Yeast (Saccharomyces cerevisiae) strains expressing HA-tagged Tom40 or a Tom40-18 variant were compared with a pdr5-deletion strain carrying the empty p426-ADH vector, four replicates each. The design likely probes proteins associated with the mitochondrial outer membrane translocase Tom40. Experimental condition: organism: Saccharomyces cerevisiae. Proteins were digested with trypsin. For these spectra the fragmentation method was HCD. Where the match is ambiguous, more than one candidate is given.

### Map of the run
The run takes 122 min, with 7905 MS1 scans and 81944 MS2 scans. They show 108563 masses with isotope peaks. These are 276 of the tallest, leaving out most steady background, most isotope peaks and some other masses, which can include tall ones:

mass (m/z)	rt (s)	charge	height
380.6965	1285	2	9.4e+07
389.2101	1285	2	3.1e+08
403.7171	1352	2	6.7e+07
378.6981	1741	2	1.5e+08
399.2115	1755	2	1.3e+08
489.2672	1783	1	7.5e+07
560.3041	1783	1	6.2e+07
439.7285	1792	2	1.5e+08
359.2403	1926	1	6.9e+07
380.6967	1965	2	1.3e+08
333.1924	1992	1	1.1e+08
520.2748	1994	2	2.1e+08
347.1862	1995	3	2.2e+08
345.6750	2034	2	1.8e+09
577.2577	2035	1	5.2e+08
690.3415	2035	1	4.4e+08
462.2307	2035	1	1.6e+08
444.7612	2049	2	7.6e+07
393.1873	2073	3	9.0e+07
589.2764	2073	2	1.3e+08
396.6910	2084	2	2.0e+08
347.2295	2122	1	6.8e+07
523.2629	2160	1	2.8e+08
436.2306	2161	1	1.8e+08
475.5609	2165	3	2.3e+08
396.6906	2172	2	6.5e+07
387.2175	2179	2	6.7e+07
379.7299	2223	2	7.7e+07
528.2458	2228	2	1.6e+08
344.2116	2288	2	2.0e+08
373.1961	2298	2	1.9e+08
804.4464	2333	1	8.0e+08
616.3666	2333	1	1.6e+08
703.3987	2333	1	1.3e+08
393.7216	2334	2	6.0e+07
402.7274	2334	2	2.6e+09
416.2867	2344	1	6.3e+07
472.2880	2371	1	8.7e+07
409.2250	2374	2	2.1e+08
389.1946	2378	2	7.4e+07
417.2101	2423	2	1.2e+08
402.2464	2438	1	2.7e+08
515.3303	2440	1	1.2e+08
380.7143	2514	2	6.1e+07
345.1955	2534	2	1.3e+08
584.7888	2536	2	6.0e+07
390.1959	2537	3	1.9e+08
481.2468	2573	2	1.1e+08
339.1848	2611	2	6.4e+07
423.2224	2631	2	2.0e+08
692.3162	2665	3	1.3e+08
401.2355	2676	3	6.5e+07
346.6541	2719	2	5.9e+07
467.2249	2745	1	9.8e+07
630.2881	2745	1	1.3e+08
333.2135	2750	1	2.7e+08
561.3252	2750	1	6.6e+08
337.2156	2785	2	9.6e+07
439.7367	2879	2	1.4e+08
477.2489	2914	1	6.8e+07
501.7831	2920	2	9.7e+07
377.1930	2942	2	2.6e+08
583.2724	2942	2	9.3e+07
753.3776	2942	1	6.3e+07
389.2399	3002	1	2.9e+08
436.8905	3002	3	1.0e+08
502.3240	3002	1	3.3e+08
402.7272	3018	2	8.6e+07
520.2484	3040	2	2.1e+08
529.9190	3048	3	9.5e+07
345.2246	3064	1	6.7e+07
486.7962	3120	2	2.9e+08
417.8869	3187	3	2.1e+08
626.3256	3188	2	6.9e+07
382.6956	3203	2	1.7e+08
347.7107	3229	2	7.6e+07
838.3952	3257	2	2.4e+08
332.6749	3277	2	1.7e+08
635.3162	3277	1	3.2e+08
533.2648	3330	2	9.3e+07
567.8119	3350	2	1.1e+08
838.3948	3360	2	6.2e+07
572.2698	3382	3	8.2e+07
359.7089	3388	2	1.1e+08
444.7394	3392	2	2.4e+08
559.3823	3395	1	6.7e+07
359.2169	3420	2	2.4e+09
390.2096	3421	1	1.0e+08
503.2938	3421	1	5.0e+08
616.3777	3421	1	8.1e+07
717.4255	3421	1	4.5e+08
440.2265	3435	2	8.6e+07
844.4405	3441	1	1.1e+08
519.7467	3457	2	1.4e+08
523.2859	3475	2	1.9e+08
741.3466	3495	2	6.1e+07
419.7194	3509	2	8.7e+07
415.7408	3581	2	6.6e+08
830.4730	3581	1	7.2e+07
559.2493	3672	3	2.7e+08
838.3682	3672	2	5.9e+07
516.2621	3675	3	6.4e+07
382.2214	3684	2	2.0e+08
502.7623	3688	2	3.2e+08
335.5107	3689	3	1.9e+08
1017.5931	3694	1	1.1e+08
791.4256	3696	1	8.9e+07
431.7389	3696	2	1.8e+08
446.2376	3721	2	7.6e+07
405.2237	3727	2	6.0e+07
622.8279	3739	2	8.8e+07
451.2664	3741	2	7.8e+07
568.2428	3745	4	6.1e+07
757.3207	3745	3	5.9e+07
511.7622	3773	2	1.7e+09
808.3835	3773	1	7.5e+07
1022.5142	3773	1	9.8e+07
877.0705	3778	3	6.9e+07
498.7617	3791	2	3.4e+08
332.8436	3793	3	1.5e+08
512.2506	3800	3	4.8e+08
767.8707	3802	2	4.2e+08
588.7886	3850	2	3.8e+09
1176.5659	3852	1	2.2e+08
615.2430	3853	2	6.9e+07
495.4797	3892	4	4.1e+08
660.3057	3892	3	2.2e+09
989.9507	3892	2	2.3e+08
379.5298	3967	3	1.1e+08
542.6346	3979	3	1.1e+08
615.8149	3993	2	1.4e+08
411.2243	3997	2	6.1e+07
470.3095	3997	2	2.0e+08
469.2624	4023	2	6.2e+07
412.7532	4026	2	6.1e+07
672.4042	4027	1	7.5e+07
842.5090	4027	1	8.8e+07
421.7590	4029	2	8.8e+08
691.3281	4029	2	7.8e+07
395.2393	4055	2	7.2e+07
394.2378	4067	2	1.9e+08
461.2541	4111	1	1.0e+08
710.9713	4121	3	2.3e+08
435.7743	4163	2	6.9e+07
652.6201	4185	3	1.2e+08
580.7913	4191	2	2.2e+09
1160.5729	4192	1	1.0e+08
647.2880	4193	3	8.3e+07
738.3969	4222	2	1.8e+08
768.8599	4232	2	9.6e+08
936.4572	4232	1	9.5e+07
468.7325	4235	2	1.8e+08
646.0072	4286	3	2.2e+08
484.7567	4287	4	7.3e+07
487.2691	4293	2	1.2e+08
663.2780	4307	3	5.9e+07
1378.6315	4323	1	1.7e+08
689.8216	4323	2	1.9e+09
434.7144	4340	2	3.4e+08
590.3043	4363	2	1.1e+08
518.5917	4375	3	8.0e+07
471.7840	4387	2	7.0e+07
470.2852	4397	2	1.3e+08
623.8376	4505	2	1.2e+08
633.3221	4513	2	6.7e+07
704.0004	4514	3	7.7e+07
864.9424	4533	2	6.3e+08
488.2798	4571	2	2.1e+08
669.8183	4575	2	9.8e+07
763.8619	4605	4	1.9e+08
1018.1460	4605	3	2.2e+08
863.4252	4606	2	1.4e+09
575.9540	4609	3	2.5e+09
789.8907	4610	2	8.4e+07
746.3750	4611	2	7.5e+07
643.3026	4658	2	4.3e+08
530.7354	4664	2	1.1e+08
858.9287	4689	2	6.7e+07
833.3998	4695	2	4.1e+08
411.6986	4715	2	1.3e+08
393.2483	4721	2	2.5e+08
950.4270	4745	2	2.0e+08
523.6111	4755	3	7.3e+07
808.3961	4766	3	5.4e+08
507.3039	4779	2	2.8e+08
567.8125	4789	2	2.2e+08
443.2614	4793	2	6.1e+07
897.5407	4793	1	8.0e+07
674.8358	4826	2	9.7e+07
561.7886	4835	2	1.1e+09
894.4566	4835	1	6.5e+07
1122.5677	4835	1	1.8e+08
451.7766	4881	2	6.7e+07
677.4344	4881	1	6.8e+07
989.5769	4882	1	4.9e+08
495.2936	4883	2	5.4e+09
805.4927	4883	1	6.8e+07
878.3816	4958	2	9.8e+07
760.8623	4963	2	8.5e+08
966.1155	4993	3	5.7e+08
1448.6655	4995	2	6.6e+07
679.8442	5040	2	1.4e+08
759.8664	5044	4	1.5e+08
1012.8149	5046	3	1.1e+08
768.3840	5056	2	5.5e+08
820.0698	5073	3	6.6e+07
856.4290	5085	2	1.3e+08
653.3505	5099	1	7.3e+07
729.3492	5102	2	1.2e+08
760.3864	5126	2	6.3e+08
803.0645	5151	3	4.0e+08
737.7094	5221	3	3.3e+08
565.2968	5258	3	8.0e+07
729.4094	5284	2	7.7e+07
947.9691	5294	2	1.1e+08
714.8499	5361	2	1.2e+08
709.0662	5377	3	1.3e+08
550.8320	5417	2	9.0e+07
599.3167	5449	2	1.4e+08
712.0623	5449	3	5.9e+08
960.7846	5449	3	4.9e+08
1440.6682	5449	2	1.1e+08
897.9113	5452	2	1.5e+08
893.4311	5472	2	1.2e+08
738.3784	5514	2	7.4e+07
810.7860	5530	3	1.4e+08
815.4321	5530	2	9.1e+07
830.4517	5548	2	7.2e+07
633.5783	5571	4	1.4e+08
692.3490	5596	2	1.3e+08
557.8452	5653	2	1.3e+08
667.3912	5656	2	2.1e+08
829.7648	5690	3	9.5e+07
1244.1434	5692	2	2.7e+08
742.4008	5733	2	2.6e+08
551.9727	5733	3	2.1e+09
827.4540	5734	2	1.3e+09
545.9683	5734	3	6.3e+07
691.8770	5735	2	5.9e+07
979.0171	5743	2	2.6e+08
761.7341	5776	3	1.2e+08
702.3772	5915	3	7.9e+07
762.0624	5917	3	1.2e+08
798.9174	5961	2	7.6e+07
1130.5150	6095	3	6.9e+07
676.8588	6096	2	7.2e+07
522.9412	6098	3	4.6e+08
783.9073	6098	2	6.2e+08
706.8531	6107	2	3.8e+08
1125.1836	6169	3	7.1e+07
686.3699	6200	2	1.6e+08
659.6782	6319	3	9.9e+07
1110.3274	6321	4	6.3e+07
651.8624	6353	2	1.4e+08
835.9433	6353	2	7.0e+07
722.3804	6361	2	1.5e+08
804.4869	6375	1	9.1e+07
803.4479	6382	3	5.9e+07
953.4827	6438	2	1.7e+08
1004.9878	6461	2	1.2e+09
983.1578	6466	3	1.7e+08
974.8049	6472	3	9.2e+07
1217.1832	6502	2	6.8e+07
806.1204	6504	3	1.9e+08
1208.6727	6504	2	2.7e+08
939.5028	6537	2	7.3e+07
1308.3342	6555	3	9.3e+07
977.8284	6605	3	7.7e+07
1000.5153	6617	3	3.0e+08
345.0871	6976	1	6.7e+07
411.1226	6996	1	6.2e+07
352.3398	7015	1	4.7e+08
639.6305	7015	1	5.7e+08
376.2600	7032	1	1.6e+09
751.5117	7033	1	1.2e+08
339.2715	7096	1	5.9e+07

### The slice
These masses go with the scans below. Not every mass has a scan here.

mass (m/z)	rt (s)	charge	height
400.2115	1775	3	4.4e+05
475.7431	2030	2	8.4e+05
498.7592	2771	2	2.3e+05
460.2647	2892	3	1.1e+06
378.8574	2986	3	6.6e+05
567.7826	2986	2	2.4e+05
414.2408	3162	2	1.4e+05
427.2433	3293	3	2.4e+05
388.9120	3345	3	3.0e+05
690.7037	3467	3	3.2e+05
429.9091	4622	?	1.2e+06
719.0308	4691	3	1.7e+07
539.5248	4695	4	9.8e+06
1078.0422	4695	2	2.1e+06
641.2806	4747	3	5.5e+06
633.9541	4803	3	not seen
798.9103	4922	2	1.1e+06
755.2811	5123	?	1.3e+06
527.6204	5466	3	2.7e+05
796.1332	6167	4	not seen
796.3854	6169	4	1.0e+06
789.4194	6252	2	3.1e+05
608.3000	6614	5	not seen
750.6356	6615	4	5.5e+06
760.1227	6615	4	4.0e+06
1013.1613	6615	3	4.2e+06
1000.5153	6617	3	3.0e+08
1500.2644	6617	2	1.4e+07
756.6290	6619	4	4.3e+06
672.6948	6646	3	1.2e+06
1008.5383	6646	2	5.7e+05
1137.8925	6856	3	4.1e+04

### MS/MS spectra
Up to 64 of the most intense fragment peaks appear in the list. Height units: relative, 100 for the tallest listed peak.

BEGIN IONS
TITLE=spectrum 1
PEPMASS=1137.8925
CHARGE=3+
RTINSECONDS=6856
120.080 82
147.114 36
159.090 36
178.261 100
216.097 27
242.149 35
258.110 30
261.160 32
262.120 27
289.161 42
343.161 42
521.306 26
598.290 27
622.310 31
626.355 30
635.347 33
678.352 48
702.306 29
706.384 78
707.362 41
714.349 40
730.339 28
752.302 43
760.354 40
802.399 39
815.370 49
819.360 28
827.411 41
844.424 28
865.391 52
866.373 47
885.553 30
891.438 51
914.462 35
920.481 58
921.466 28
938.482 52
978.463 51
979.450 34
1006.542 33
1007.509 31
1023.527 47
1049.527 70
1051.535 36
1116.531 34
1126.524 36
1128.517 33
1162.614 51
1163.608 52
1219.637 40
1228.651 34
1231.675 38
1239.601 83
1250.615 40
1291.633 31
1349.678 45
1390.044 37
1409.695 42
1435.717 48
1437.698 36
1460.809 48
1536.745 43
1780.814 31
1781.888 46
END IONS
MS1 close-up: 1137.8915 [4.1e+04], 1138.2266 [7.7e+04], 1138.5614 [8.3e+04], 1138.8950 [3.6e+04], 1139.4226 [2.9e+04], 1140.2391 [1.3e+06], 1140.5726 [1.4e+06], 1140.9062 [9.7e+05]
Candidates, best first:
- ADGESQNLVETLIFNPFTSGELEDVANNFIK [very likely]
Matched peaks: 1239.601 = b12-18; 120.080 = Imm-F; 706.384 = y6; 1049.527 = y9; 920.481 = y8; 1163.608 = y10 isotope; 1162.614 = y10; 1435.717 = y13; 1536.745 = y14; 760.354 = y14-17(2+); 147.114 = y1; 635.347 = y5; 261.160 = y4(2+); 1291.633 = y11; 216.097 = a3; 521.306 = y4

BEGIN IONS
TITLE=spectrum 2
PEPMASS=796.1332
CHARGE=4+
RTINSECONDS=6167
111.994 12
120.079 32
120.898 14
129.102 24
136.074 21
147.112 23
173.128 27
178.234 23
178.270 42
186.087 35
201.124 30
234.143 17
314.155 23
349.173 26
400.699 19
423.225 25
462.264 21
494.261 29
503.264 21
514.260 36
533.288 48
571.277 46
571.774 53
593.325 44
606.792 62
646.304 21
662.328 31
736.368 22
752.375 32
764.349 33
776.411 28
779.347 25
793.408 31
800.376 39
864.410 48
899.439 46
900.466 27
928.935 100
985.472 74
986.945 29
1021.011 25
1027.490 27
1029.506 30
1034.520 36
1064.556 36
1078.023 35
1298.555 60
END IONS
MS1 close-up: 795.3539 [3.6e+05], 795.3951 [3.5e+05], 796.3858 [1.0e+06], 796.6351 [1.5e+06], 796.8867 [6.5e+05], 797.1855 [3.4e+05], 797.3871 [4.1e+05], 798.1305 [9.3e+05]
Candidates, best first:
- FPM(ox)HVTAVQNAIESITKGDSMDAEVAFEK [likely]
Matched peaks: 928.935 = y17(2+); 985.472 = y18(2+); 606.792 = b11(2+); 1298.555 = y12; 571.774 = b10(2+) isotope; 864.410 = y16(2+); 571.277 = b10(2+); 899.439 = b8; 593.325 = y5; 800.376 = b7; 514.260 = b9(2+); 1078.023 = y20(2+); 186.087 = int. NA; 764.349 = y14(2+); 120.079 = Imm-F; 793.408 = y7; 201.124 = int. VT; 494.261 = y4; 1027.490 = b9; 173.128 = int. VT-28; 1021.011 = y19(2+); 423.225 = y3; 129.102 = y1-18; 147.112 = y1; 400.699 = b7(2+)

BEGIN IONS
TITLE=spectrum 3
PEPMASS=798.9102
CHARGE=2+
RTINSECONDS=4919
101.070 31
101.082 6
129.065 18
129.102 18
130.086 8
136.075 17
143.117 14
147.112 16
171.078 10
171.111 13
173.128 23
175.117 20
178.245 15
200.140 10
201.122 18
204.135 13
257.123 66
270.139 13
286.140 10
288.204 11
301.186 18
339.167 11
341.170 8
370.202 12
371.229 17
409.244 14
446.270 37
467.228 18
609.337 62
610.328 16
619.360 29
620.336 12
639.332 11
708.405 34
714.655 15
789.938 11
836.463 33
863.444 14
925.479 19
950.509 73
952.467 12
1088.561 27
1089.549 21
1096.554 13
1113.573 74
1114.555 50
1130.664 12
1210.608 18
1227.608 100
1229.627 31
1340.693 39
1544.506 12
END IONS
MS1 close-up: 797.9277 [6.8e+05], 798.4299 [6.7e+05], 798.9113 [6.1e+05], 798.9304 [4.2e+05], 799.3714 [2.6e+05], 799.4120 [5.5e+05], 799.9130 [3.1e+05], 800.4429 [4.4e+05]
Candidates, best first:
- GAQLNYNQVYGTLR [near certain]
Matched peaks: 1227.608 = y10; 1113.573 = y9; 950.509 = y8; 257.123 = b3; 609.337 = y5; 1340.693 = y11; 446.270 = y4; 708.405 = y6; 836.463 = y7; 101.070 = a2; 175.117 = y1; 129.065 = b2; 467.228 = b5-17; 1210.608 = y10-17; 136.075 = Imm-Y; 1096.554 = y9-17; 370.202 = b4; 288.204 = y2

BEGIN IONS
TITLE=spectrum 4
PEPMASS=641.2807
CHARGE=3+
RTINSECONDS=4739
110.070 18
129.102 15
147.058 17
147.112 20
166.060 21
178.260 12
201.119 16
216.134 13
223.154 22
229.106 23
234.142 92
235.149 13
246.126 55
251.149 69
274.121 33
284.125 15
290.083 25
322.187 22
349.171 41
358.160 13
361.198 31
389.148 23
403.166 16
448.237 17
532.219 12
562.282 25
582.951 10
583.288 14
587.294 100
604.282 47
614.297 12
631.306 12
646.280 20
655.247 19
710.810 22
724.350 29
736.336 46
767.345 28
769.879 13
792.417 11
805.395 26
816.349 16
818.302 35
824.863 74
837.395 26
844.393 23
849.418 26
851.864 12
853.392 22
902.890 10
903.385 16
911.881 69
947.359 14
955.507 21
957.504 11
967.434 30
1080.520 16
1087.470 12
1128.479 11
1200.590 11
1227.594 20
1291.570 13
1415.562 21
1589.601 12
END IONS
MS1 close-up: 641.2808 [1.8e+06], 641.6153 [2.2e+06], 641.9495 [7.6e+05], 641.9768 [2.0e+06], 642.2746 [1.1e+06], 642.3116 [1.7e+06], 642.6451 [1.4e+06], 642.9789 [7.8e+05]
Candidates, best first:
- VC(pam)DIEYEQLC(pam)NVDSK with a sodium ion in place of a proton (+21.982 Da); the site is not settled [toss-up]
Matched peaks: 234.142 = y2; 824.863 = y13(2+); 911.881 = y14(2+); 246.126 = a2; 736.336 = y6; 349.171 = y3; 274.121 = b2; 767.345 = y12(2+); 849.418 = y7; 562.282 = y5; 389.148 = b3; 710.810 = y11(2+); 147.112 = y1; 646.280 = y10(2+); 448.237 = y4; 903.385 = y14-17(2+); 816.349 = y13-17(2+); 403.166 = int. C[+71.0371]DI; 129.102 = y1-18; 216.134 = y2-18; 1291.570 = y10; 358.160 = int. DIE; 1128.479 = y9; 902.890 = y14-18(2+)

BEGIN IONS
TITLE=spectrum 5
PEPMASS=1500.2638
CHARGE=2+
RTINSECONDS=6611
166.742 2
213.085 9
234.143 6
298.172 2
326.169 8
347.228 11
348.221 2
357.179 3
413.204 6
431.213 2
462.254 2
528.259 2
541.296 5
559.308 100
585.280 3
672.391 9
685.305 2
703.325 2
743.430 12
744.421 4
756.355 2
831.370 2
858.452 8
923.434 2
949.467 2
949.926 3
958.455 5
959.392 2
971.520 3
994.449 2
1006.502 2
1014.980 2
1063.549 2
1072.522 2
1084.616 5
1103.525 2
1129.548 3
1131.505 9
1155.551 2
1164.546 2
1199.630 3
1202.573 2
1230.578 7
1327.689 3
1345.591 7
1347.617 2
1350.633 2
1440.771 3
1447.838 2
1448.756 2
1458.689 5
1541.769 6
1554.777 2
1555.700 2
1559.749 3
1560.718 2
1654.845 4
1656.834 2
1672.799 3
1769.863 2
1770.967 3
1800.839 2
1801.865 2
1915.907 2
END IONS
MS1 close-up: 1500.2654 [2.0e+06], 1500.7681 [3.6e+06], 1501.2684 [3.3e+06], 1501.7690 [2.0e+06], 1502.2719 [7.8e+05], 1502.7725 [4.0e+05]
Candidates, best first:
- AIDSSQTAGYHVDLTIQDLLDAIPDISK [near certain]
Matched peaks: 559.308 = y5; 743.430 = y7; 347.228 = y3; 213.085 = int. PD; 1131.505 = b11; 672.391 = y6; 858.452 = y8; 326.169 = int. IPD; 1230.578 = b12; 1345.591 = b13; 413.204 = int. PDIS; 234.143 = y2; 1084.616 = y10; 1458.689 = b14; 541.296 = y5-18; 958.455 = b18(2+); 1327.689 = y12; 1672.799 = b16; 1199.630 = y11; 1559.749 = b15; 1440.771 = y13; 949.926 = b18-17(2+); 994.449 = b10; 462.254 = y4; 756.355 = b8-18; 1915.907 = b18; 1014.980 = b19(2+); 685.305 = b7-18; 703.325 = b7; 1155.551 = b22-18(2+); 949.467 = b18-18(2+); 831.370 = b9; 1006.502 = b19-17(2+); 1202.573 = a12

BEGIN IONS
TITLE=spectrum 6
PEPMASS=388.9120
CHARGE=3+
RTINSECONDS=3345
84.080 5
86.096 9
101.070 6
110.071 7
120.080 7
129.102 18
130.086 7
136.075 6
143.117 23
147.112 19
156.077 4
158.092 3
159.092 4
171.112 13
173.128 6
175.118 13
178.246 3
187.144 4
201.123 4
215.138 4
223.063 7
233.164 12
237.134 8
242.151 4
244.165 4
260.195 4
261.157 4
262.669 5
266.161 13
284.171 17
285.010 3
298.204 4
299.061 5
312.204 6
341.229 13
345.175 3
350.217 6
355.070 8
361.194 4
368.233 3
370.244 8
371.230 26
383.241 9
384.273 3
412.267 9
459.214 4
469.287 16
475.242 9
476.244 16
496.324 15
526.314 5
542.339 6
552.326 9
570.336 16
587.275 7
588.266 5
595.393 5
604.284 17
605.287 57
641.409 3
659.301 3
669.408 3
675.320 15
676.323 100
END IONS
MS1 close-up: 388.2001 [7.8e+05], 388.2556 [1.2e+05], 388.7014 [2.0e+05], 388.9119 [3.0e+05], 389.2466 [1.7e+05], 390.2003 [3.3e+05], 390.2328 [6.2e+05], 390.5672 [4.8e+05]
Candidates, best first:
- RALAGTVLVHK [near certain]
Matched peaks: 371.230 = int. GTVL; 147.112 = y1; 129.102 = y1-18; 284.171 = y2; 570.336 = b6; 469.287 = b5; 496.324 = y4; 266.161 = y2-18; 341.229 = b3; 383.241 = y3; 552.326 = b6-18; 412.267 = b4; 86.096 = Imm-L/I; 130.086 = y1-17; 110.071 = Imm-H; 350.217 = int. LVH; 542.339 = a6; 595.393 = y5; 84.080 = Imm-K-17; 242.151 = int. LAG; 669.408 = b7; 641.409 = a7; 384.273 = a4; 368.233 = y7-18(2+)

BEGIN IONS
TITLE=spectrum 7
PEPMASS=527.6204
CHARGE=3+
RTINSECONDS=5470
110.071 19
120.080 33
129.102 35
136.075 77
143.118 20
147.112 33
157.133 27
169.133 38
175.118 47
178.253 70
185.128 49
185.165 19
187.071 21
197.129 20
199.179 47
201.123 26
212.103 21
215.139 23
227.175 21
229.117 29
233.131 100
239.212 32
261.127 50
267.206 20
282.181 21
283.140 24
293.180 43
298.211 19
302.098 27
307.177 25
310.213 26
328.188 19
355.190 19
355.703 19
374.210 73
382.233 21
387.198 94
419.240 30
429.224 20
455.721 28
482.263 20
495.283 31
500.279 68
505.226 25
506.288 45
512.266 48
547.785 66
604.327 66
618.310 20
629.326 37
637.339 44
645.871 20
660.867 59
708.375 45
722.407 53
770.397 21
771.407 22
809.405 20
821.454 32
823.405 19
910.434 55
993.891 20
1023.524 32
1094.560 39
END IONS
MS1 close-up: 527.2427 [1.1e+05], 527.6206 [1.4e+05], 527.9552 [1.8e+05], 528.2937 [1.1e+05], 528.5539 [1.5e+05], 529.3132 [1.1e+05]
Candidates, best first:
- M(ox)LLLALSDAHIPDR [near certain]
Matched peaks: 233.131 = a2; 387.198 = y3; 374.210 = b3; 500.279 = y4; 547.785 = y10(2+); 604.327 = y11(2+); 660.867 = y12(2+); 910.434 = y8; 261.127 = b2; 185.128 = int. LA; 512.266 = y9(2+); 175.118 = y1; 199.179 = int. LL-28; 708.375 = y6; 506.288 = parent-64(3+); 637.339 = y5; 1094.560 = y10; 1023.524 = y9; 419.240 = int. AHIP; 455.721 = y8(2+); 157.133 = int. LA-28; 310.213 = b3-64; 201.123 = int. LS; 227.175 = int. LL; 187.071 = int. DA; 197.129 = b2-64; 482.263 = y4-18; 298.211 = int. LLA; 110.071 = Imm-H; 823.405 = y7

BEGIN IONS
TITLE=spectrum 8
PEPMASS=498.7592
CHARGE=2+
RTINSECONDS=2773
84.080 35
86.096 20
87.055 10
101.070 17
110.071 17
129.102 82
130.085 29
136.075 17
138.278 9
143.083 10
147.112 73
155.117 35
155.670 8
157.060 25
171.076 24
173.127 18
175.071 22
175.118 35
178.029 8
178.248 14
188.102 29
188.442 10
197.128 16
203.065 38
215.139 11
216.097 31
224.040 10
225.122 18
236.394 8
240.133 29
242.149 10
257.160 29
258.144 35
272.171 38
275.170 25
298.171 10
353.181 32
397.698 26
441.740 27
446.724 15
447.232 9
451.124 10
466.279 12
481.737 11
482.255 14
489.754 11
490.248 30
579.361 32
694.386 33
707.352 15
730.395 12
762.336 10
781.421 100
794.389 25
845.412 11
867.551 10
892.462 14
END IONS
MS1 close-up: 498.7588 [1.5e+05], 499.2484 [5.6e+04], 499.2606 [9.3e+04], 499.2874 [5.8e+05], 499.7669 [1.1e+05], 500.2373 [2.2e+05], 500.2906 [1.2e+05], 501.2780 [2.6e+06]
Candidates, best first:
- NTSDLYKR [near certain]
Matched peaks: 781.421 = y6; 84.080 = Imm-K-17; 175.118 = y1; 694.386 = y5; 579.361 = y4; 216.097 = b2; 490.248 = parent-17(2+); 188.102 = a2; 441.740 = y7(2+); 86.096 = Imm-L/I; 136.075 = Imm-Y; 466.279 = y3; 489.754 = parent-18(2+); 87.055 = a1

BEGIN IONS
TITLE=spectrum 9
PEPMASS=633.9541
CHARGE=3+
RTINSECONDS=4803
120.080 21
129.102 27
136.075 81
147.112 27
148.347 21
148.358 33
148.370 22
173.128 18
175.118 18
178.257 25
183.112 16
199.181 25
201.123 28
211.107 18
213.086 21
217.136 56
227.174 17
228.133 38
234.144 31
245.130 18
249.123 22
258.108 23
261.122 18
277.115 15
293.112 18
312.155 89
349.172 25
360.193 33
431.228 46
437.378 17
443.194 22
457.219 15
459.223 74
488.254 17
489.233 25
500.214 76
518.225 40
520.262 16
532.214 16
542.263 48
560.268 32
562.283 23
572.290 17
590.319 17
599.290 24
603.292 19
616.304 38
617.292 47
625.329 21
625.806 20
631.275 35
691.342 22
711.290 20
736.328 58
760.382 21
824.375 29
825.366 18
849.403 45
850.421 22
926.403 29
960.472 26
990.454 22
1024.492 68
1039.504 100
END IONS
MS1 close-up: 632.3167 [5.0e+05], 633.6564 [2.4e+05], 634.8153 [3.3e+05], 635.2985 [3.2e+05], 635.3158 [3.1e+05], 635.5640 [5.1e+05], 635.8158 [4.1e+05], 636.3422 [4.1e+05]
Candidates, best first:
- VC[+71.0371]DIEYEQLC[+71.0371]NVDSK [very likely]
Matched peaks: 136.075 = Imm-Y; 736.328 = y6; 631.275 = b5; 234.144 = y2; 129.102 = y1-18; 147.112 = y1; 349.172 = y3; 562.283 = y5

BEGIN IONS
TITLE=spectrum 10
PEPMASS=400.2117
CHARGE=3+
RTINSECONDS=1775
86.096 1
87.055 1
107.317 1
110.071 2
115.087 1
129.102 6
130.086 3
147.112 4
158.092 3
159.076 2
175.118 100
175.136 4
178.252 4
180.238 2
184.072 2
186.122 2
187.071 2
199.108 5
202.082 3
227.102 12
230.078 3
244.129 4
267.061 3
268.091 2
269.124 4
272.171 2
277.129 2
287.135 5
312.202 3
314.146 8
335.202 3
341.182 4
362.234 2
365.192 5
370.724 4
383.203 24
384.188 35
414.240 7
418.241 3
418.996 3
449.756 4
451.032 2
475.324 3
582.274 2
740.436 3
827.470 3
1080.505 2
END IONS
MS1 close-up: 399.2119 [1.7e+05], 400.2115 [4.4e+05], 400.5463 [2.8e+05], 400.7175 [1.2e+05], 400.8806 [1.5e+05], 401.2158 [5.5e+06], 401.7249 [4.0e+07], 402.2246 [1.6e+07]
Candidates, best first:
- NDAASAGHISKK [very likely]
Matched peaks: 414.240 = y8(2+); 129.102 = y1-18; 147.112 = y1; 370.724 = y7(2+); 449.756 = y9(2+); 827.470 = y8; 130.086 = y1-17; 475.324 = y4; 335.202 = y6(2+); 230.078 = b2; 202.082 = a2; 740.436 = y7; 362.234 = y3; 110.071 = Imm-H; 87.055 = a1; 86.096 = Imm-L/I

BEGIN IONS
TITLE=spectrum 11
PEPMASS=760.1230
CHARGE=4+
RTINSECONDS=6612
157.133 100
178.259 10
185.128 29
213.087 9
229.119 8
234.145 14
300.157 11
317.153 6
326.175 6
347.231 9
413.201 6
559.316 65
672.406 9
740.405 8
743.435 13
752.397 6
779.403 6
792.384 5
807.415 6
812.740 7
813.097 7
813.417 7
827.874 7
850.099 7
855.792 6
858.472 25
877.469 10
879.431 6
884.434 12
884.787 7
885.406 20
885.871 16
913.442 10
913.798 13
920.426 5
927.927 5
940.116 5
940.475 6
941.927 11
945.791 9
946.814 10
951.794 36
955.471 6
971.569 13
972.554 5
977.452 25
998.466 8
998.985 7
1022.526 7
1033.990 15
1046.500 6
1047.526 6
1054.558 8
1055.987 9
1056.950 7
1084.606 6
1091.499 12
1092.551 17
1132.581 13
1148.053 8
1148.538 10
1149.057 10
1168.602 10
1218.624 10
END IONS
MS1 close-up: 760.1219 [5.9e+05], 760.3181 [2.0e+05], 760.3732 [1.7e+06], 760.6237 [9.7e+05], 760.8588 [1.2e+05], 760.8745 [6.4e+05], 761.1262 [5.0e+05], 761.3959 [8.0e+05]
Compared with scan 5, this peptide measures about 37.95 Da heavier. Shared peaks include that scan's y2, y3, y5, y6, y7 and y10. Moved by the same mass, divided by the ion's charge: scan 5's b18(2+) to 977.452.
Candidates, best first:
- AIDSSQTAGYHVDLTIQDLLDAIPDISK + a calcium ion in place of two protons (+37.947 Da) (site open) [very likely]
Matched peaks: 157.133 = a2; 559.316 = y5; 951.794 = y26(3+); 185.128 = b2; 858.472 = y8; 977.452 = b18(2+); 1033.990 = b19(2+); 234.145 = y2; 743.435 = y7; 1132.581 = y20(2+); 884.434 = y24(3+); 300.157 = b3; 1218.624 = y22(2+); 913.442 = y25(3+); 213.087 = int. PD; 672.406 = y6; 347.231 = y3; 1148.053 = b21(2+); 229.119 = int. ID; 812.740 = y22(3+); 1022.526 = y18(2+); 326.175 = int. IPD; 1084.606 = y10

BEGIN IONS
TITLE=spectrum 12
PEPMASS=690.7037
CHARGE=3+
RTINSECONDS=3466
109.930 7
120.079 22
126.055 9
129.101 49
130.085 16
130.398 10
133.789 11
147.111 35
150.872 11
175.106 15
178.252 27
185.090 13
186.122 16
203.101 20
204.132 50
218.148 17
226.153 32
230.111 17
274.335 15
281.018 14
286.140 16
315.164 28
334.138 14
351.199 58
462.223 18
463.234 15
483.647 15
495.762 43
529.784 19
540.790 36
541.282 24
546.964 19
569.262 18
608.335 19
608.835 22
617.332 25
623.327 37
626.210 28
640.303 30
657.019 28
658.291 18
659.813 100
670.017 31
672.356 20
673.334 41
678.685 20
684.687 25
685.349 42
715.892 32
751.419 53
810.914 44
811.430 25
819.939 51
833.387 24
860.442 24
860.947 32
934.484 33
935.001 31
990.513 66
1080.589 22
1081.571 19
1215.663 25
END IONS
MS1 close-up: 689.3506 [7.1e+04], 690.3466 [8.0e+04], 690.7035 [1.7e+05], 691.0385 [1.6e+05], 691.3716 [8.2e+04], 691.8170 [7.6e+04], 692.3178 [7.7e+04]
Candidates, best first:
- TTTQHASKPKPNSELVFGK [near certain]
Matched peaks: 990.513 = y9; 351.199 = y3; 751.419 = y14(2+); 819.939 = y15(2+); 204.132 = y2; 129.101 = y1-18; 810.914 = b15(2+); 495.762 = y9(2+); 540.790 = b10(2+); 147.111 = y1; 934.484 = y17(2+); 226.153 = int. KP; 860.947 = b16(2+) isotope; 715.892 = y13(2+); 640.303 = b6; 657.019 = y18(3+); 811.430 = y15-17(2+); 684.687 = parent-18(3+); 1215.663 = y11; 860.442 = b16(2+); 608.835 = y11(2+) isotope; 120.079 = Imm-F; 203.101 = b2; 608.335 = y11(2+); 569.262 = b5; 230.111 = int. TQ; 286.140 = b3-18; 186.122 = y2-18; 130.085 = y1-17; 175.106 = a2; 185.090 = b2-18

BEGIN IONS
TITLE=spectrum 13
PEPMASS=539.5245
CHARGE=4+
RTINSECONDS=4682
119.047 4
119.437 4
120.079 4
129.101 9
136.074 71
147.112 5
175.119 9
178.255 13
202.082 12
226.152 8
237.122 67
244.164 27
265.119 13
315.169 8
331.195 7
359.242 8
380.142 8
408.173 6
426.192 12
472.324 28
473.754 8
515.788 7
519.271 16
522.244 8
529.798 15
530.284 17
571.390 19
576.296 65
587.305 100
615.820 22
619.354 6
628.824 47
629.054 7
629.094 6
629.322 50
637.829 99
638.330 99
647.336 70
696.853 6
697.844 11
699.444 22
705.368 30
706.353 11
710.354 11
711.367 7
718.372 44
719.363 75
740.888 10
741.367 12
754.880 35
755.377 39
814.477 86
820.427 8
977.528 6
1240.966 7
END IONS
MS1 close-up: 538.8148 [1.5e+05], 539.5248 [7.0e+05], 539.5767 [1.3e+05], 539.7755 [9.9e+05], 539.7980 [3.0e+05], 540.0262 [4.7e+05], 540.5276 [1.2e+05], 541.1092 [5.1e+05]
Candidates, best first:
- GRREEIFGLDTYAAGSTSPK [near certain]
Matched peaks: 587.305 = b10(2+); 638.330 = b11(2+) isotope; 637.829 = b11(2+); 719.363 = b12(2+); 136.074 = Imm-Y; 647.336 = y7; 237.122 = int. TY-28; 576.296 = y6; 629.322 = y7-18; 628.824 = b11-18(2+); 718.372 = y8; 755.377 = y15-18(2+); 754.880 = b13(2+); 244.164 = y2; 519.271 = y5; 529.798 = b9(2+); 265.119 = int. TY; 710.354 = b12-18(2+); 129.101 = y1-18; 380.142 = int. DTY; 315.169 = y7-18(2+); 331.195 = y3; 147.112 = y1; 120.079 = Imm-F

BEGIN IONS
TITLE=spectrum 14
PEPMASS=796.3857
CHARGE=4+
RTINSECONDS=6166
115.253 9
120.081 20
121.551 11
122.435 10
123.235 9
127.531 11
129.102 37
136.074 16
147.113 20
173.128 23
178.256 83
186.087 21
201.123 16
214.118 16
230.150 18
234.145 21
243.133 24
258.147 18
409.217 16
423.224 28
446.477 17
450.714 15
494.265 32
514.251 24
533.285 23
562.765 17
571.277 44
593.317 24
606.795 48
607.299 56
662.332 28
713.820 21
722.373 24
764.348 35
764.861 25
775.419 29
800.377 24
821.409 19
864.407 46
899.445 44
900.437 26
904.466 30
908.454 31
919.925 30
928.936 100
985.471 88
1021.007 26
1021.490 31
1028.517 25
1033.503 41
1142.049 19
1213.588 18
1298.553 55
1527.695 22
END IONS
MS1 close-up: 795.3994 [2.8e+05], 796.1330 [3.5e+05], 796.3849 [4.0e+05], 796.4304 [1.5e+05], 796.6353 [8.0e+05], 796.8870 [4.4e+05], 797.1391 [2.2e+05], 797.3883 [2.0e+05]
Candidates, best first:
- FPM(ox)HVTAVQNAIESITKGDSMDAEVAFEK via the M+1 peak [near certain]
Matched peaks: 928.936 = y17(2+); 985.471 = y18(2+); 607.299 = b11(2+) isotope; 1298.553 = y12; 606.795 = b11(2+); 864.407 = y16(2+); 571.277 = b10(2+); 899.445 = b8; 129.102 = y1-18; 764.348 = y14(2+); 494.265 = y4; 919.925 = y17-18(2+); 423.224 = y3; 1021.007 = y19(2+); 1028.517 = b19(2+); 243.133 = int. IE; 722.373 = y6; 514.251 = b9(2+); 800.377 = b7; 173.128 = int. VT-28; 1527.695 = y14; 186.087 = int. NA; 713.820 = y13(2+); 147.113 = y1; 120.081 = Imm-F; 1142.049 = y21(2+); 258.147 = y2-18; 230.150 = int. TK; 562.765 = b10-17(2+); 201.123 = int. VT; 409.217 = int. HVTA

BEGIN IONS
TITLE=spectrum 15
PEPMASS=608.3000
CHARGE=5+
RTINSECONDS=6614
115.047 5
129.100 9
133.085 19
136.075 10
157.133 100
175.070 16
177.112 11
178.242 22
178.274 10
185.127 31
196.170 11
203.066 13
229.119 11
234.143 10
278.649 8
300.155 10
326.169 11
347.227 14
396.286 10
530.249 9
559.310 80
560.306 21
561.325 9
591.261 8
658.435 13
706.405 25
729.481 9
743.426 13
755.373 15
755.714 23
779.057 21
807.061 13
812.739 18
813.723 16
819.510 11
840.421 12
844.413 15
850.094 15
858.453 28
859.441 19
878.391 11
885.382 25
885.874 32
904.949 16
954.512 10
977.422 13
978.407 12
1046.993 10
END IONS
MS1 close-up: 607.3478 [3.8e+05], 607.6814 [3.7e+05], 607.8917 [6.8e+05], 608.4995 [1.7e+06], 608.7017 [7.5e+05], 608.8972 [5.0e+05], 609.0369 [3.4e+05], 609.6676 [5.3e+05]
Candidates, best first:
- AIDSSQTAGYHVDLTIQDLLDAIPDISK with a calcium ion in place of two protons (+37.947 Da); the site is not settled [toss-up]
Matched peaks: 157.133 = a2; 559.310 = y5; 185.127 = b2; 858.453 = y8; 755.714 = y20(3+) isotope; 779.057 = y21(3+); 812.739 = y22(3+); 175.070 = int. SS; 755.373 = y20(3+); 347.227 = y3; 977.422 = b18(2+); 743.426 = y7; 203.066 = int. DS; 229.119 = int. ID; 326.169 = int. IPD; 234.143 = y2; 136.075 = Imm-Y; 300.155 = b3; 954.512 = y9-17; 129.100 = y1-18

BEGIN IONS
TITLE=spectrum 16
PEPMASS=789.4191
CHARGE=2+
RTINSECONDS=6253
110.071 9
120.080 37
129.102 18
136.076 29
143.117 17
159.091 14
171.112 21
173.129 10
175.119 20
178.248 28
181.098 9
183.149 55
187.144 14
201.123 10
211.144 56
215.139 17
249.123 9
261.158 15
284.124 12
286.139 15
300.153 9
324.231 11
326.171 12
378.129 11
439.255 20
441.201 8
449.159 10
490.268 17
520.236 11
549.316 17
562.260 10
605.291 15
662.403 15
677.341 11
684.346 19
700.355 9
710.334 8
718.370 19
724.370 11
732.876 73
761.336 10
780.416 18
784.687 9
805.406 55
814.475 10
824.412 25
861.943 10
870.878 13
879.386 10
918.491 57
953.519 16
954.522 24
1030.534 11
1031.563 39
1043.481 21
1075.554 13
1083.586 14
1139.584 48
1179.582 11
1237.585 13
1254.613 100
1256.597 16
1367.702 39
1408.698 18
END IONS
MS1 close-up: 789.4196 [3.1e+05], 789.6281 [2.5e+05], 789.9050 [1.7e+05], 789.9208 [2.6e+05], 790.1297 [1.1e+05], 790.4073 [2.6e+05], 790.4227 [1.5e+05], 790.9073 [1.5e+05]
Candidates, best first:
- LPLN(deam)GEYQIFNLR [near certain]
Matched peaks: 1254.613 = y10; 732.876 = y12(2+); 211.144 = b2; 183.149 = a2; 1139.584 = y9; 1367.702 = y11; 120.080 = Imm-F; 136.076 = Imm-Y; 439.255 = b4; 175.119 = y1; 684.346 = y11(2+); 780.416 = parent-18(2+); 549.316 = y4; 953.519 = y7; 286.139 = int. LN(deam)G; 662.403 = y5; 261.158 = int. IF; 1237.585 = y10-17; 326.171 = int. PLN(deam); 324.231 = b3; 724.370 = y12-17(2+)

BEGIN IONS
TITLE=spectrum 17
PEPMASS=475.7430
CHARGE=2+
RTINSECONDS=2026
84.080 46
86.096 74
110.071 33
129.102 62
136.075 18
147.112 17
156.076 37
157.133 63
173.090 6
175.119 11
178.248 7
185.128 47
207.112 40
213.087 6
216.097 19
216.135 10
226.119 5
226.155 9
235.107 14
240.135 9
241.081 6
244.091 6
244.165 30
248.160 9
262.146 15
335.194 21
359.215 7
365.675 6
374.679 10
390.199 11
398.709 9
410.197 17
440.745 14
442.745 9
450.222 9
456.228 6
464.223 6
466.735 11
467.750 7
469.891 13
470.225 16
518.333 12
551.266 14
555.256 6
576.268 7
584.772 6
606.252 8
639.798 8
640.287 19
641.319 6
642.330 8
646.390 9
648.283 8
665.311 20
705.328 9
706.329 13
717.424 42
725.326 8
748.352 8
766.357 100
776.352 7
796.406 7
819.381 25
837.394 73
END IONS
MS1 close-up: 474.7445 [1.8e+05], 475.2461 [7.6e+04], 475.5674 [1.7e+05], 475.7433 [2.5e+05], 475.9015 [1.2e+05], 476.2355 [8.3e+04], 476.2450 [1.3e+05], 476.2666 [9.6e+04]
Candidates, best first:
- IATNTDSTK [near certain]
Matched peaks: 766.357 = y7; 86.096 = Imm-L/I; 837.394 = y8; 157.133 = a2; 129.102 = y1-18; 185.128 = b2; 84.080 = Imm-K-17; 819.381 = y8-18; 335.194 = y3; 665.311 = y6; 216.097 = int. TN; 147.112 = y1; 410.197 = y8-18(2+); 551.266 = y5; 466.735 = parent-18(2+); 374.679 = y7-18(2+); 450.222 = y4; 248.160 = y2; 748.352 = y7-18; 648.283 = y6-17; 173.090 = int. AT

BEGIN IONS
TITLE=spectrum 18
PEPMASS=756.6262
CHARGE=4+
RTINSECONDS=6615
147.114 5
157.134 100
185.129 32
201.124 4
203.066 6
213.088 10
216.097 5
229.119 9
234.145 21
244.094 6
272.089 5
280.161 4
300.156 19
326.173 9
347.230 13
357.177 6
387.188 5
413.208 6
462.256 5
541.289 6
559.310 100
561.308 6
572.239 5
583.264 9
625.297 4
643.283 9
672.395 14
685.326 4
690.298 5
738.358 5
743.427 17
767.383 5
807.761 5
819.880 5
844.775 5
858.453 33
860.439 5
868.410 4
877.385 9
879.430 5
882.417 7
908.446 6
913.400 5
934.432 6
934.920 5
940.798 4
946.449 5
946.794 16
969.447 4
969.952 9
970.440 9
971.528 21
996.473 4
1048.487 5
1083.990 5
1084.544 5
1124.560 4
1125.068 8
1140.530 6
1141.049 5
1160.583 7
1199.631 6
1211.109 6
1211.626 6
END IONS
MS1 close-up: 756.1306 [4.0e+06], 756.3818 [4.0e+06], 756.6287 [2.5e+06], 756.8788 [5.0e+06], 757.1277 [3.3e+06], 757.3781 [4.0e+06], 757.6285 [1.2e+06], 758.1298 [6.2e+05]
Compared with scan 5, the neutral mass is about 23.96 Da heavier. Shared peaks include scan 5's y2, y3, y4, y5, y6, y7 and y8. Moved by the same mass, divided by the ion's charge: that scan's b18(2+) to 970.440.
Candidates, best first:
- AIDSSQTAGYHVDLTIQDLLDAIPDISK + an aluminium ion in place of three protons (+23.958 Da) (site open) [very likely]
Matched peaks: 559.310 = y5; 157.134 = a2; 858.453 = y8; 185.129 = b2; 234.145 = y2; 971.528 = y9; 300.156 = b3; 743.427 = y7; 672.395 = y6; 347.230 = y3; 213.088 = int. PD; 970.440 = b18(2+); 229.119 = int. ID; 326.173 = int. IPD; 244.094 = int. QD; 1211.626 = y22(2+); 203.066 = int. DS; 541.289 = y5-18; 357.177 = int. IQD; 1141.049 = b21(2+); 462.256 = y4; 387.188 = b4; 216.097 = int. SQ; 147.114 = y1; 280.161 = y5(2+); 685.326 = b7-18; 201.124 = int. IS

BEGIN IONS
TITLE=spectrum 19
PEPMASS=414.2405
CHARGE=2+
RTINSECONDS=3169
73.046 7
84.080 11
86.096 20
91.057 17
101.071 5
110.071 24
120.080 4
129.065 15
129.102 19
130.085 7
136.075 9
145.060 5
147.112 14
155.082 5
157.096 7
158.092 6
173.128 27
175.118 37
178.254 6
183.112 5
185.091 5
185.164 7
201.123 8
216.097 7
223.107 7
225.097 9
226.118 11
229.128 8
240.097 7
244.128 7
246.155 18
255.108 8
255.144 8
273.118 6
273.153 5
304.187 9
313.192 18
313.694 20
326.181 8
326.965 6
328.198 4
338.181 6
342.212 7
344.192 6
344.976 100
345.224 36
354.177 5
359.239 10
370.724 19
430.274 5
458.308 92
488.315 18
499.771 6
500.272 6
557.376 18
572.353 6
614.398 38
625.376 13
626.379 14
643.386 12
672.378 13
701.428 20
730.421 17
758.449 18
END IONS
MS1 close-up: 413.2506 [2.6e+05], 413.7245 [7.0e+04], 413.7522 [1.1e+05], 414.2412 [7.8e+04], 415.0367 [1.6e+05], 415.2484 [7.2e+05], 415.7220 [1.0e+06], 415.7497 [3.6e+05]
Candidates, best first:
- PSAAAAALR [very likely]
Matched peaks: 175.118 = y1; 86.096 = Imm-L/I; 730.421 = y8; 643.386 = y7; 359.239 = y3; 157.096 = a2; 342.212 = y3-17; 158.092 = y1-17; 572.353 = y6; 185.091 = b2; 430.274 = y4

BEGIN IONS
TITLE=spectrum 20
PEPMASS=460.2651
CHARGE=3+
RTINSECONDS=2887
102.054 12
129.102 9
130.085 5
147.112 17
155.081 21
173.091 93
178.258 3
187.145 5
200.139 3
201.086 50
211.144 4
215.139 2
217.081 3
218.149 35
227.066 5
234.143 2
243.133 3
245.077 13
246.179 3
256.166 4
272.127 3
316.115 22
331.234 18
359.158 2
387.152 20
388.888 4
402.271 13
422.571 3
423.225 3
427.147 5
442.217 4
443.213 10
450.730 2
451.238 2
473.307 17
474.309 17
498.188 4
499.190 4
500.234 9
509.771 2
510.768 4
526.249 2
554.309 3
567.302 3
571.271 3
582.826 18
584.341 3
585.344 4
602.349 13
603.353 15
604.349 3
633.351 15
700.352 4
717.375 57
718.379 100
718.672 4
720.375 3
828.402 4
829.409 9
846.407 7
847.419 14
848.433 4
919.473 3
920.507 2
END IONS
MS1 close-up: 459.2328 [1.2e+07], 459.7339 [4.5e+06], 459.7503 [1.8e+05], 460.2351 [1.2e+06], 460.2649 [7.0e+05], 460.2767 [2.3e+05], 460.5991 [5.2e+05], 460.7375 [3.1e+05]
Candidates, best first:
- LTGHERPLTQVK [likely]
Matched peaks: 582.826 = y10(2+); 147.112 = y1; 633.351 = y11(2+); 102.054 = Imm-E; 129.102 = y1-18; 130.085 = y1-17; 187.145 = a2; 388.888 = y10(3+); 554.309 = y9(2+); 422.571 = y11(3+); 246.179 = y2; 567.302 = b10(2+); 215.139 = b2
Probable co-eluting peptide: AEDEAALAK, 2+, precursor 459.23. Ions: 201.086 = b2; 218.149 = y2; 316.115 = b3; 331.234 = y3; 402.271 = y4; 473.307 = y5; 602.349 = y6; 717.375 = y7

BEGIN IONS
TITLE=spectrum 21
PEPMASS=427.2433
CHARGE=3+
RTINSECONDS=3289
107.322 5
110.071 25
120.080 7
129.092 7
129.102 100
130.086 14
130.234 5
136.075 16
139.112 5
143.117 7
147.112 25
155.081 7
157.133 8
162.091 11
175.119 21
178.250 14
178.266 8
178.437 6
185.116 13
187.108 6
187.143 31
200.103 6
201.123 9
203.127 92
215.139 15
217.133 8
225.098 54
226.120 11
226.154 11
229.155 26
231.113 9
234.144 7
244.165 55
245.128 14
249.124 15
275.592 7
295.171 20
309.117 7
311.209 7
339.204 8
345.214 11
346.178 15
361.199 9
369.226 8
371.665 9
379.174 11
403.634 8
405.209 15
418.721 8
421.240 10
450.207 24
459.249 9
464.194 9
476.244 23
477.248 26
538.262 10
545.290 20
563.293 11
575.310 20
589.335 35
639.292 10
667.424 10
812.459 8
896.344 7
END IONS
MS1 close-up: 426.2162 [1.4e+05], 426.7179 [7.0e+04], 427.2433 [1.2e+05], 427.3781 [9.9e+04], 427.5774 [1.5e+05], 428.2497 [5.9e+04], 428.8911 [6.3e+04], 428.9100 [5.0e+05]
Candidates, best first:
- HSPGAIKPFTPK [near certain]
Matched peaks: 129.102 = y1-18; 244.165 = y2; 225.098 = b2; 589.335 = y5; 147.112 = y1; 110.071 = Imm-H; 450.207 = b5; 295.171 = y5(2+); 346.178 = int. PFT; 130.086 = y1-17; 563.293 = b6; 226.120 = int. PGA; 379.174 = b4; 226.154 = y2-18; 345.214 = y3; 421.240 = parent-18(3+); 459.249 = b9-18(2+); 339.204 = int. PGAI; 120.080 = Imm-F

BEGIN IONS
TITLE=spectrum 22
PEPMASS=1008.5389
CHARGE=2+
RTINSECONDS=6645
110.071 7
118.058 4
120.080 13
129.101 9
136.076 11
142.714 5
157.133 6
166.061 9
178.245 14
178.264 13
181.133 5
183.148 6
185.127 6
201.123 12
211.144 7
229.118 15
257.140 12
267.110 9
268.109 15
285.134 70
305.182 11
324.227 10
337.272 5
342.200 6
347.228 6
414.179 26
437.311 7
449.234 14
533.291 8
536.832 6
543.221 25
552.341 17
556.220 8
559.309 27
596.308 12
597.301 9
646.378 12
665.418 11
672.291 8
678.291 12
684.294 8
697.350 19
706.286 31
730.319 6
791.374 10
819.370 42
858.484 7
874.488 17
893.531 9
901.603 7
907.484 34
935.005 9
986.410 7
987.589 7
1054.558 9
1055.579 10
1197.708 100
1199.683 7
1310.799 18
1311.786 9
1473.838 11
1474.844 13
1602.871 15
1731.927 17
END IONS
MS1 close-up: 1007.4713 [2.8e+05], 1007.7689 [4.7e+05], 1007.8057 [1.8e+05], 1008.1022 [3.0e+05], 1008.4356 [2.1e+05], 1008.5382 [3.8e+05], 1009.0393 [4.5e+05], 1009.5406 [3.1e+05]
Candidates, best first:
- FHEEYLPLIIDIIDSAK [near certain]
Matched peaks: 1197.708 = y11; 285.134 = b2; 819.370 = b6; 706.286 = b5; 414.179 = b3; 543.221 = b4; 1310.799 = y12; 552.341 = int. PLIID; 1731.927 = y15; 874.488 = y8; 229.118 = int. ID; 120.080 = Imm-F; 1474.844 = y13 isotope; 257.140 = a2; 646.378 = y6; 201.123 = y2-17; 678.291 = a5; 305.182 = y3; 1473.838 = y13; 136.076 = Imm-Y; 791.374 = a6; 324.227 = int. LPL; 129.101 = y1-18; 267.110 = int. HE; 935.005 = y16(2+); 533.291 = y5; 211.144 = int. LP; 987.589 = y9; 437.311 = int. LPLI; 110.071 = Imm-H; 183.148 = int. LP-28; 342.200 = int. IID

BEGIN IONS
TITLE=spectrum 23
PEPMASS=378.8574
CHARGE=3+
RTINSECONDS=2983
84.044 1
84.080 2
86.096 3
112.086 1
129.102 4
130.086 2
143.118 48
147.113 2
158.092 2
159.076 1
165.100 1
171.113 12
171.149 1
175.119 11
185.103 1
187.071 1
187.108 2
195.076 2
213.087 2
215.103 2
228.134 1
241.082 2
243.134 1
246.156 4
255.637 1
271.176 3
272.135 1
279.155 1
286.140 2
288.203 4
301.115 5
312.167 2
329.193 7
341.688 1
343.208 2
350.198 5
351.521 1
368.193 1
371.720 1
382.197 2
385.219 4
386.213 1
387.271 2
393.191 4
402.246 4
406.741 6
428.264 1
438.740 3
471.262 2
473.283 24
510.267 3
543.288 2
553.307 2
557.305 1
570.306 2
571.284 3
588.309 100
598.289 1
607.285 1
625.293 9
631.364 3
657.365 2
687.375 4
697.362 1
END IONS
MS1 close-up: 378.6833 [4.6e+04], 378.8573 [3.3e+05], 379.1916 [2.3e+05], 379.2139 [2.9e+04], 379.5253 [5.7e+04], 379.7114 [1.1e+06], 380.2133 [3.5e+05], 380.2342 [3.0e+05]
Candidates, best first:
- EELRDVM(ox)AR [very likely]
Matched peaks: 175.119 = y1; 625.293 = b5-18; 329.193 = y3-64; 406.741 = y7-64(2+); 350.198 = y6-64(2+); 246.156 = y2; 393.191 = y3; 510.267 = b4-18; 86.096 = Imm-L/I; 438.740 = y7(2+); 382.197 = y6(2+); 158.092 = y1-17; 543.288 = y5-64; 241.082 = b2-18; 428.264 = y4-64; 84.044 = Imm-E-18; 255.637 = b4-18(2+); 607.285 = y5; 112.086 = Imm-R-17
Probable co-eluting peptide: AVDANLR, 2+, precursor 379.71. Ions: 171.113 = b2; 286.140 = b3; 288.203 = y2; 402.246 = y3; 473.283 = y4; 588.309 = y5; 687.375 = y6

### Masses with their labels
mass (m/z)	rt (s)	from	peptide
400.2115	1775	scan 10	NDAASAGHISKK
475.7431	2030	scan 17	IATNTDSTK
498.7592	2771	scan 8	NTSDLYKR
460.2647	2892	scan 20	LTGHERPLTQVK (uncertain)
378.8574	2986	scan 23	EELRDVM(ox)AR
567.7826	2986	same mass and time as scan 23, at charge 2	EELRDVM(ox)AR
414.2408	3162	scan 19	PSAAAAALR
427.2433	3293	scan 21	HSPGAIKPFTPK
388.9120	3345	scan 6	RALAGTVLVHK
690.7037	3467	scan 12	TTTQHASKPKPNSELVFGK
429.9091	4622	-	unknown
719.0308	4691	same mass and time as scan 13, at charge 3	GRREEIFGLDTYAAGSTSPK
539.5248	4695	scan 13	GRREEIFGLDTYAAGSTSPK
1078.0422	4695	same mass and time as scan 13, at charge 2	GRREEIFGLDTYAAGSTSPK
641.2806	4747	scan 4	VC(pam)DIEYEQLC(pam)NVDSK + a sodium ion in place of a proton (+21.982 Da) (site open) (only a guess)
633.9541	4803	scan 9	VC[+71.0371]DIEYEQLC[+71.0371]NVDSK
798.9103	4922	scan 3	GAQLNYNQVYGTLR
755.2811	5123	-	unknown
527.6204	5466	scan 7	M(ox)LLLALSDAHIPDR
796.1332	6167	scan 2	FPM(ox)HVTAVQNAIESITKGDSMDAEVAFEK (uncertain)
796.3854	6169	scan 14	FPM(ox)HVTAVQNAIESITKGDSMDAEVAFEK via the M+1 peak
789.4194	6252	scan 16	LPLN(deam)GEYQIFNLR
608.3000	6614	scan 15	AIDSSQTAGYHVDLTIQDLLDAIPDISK with a calcium ion in place of two protons (+37.947 Da) (unlocalised) (only a guess)
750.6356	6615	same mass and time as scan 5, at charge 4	AIDSSQTAGYHVDLTIQDLLDAIPDISK
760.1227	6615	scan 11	AIDSSQTAGYHVDLTIQDLLDAIPDISK with a calcium ion in place of two protons (+37.947 Da); the site is not settled
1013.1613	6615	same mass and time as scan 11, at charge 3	AIDSSQTAGYHVDLTIQDLLDAIPDISK and a calcium ion in place of two protons (+37.947 Da), position not fixed by the fragments
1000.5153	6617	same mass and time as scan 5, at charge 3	AIDSSQTAGYHVDLTIQDLLDAIPDISK
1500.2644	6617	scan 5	AIDSSQTAGYHVDLTIQDLLDAIPDISK
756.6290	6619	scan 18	AIDSSQTAGYHVDLTIQDLLDAIPDISK, carrying an aluminium ion in place of three protons (+23.958 Da) at an undetermined site
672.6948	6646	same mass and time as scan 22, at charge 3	FHEEYLPLIIDIIDSAK
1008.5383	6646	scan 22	FHEEYLPLIIDIIDSAK
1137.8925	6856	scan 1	ADGESQNLVETLIFNPFTSGELEDVANNFIK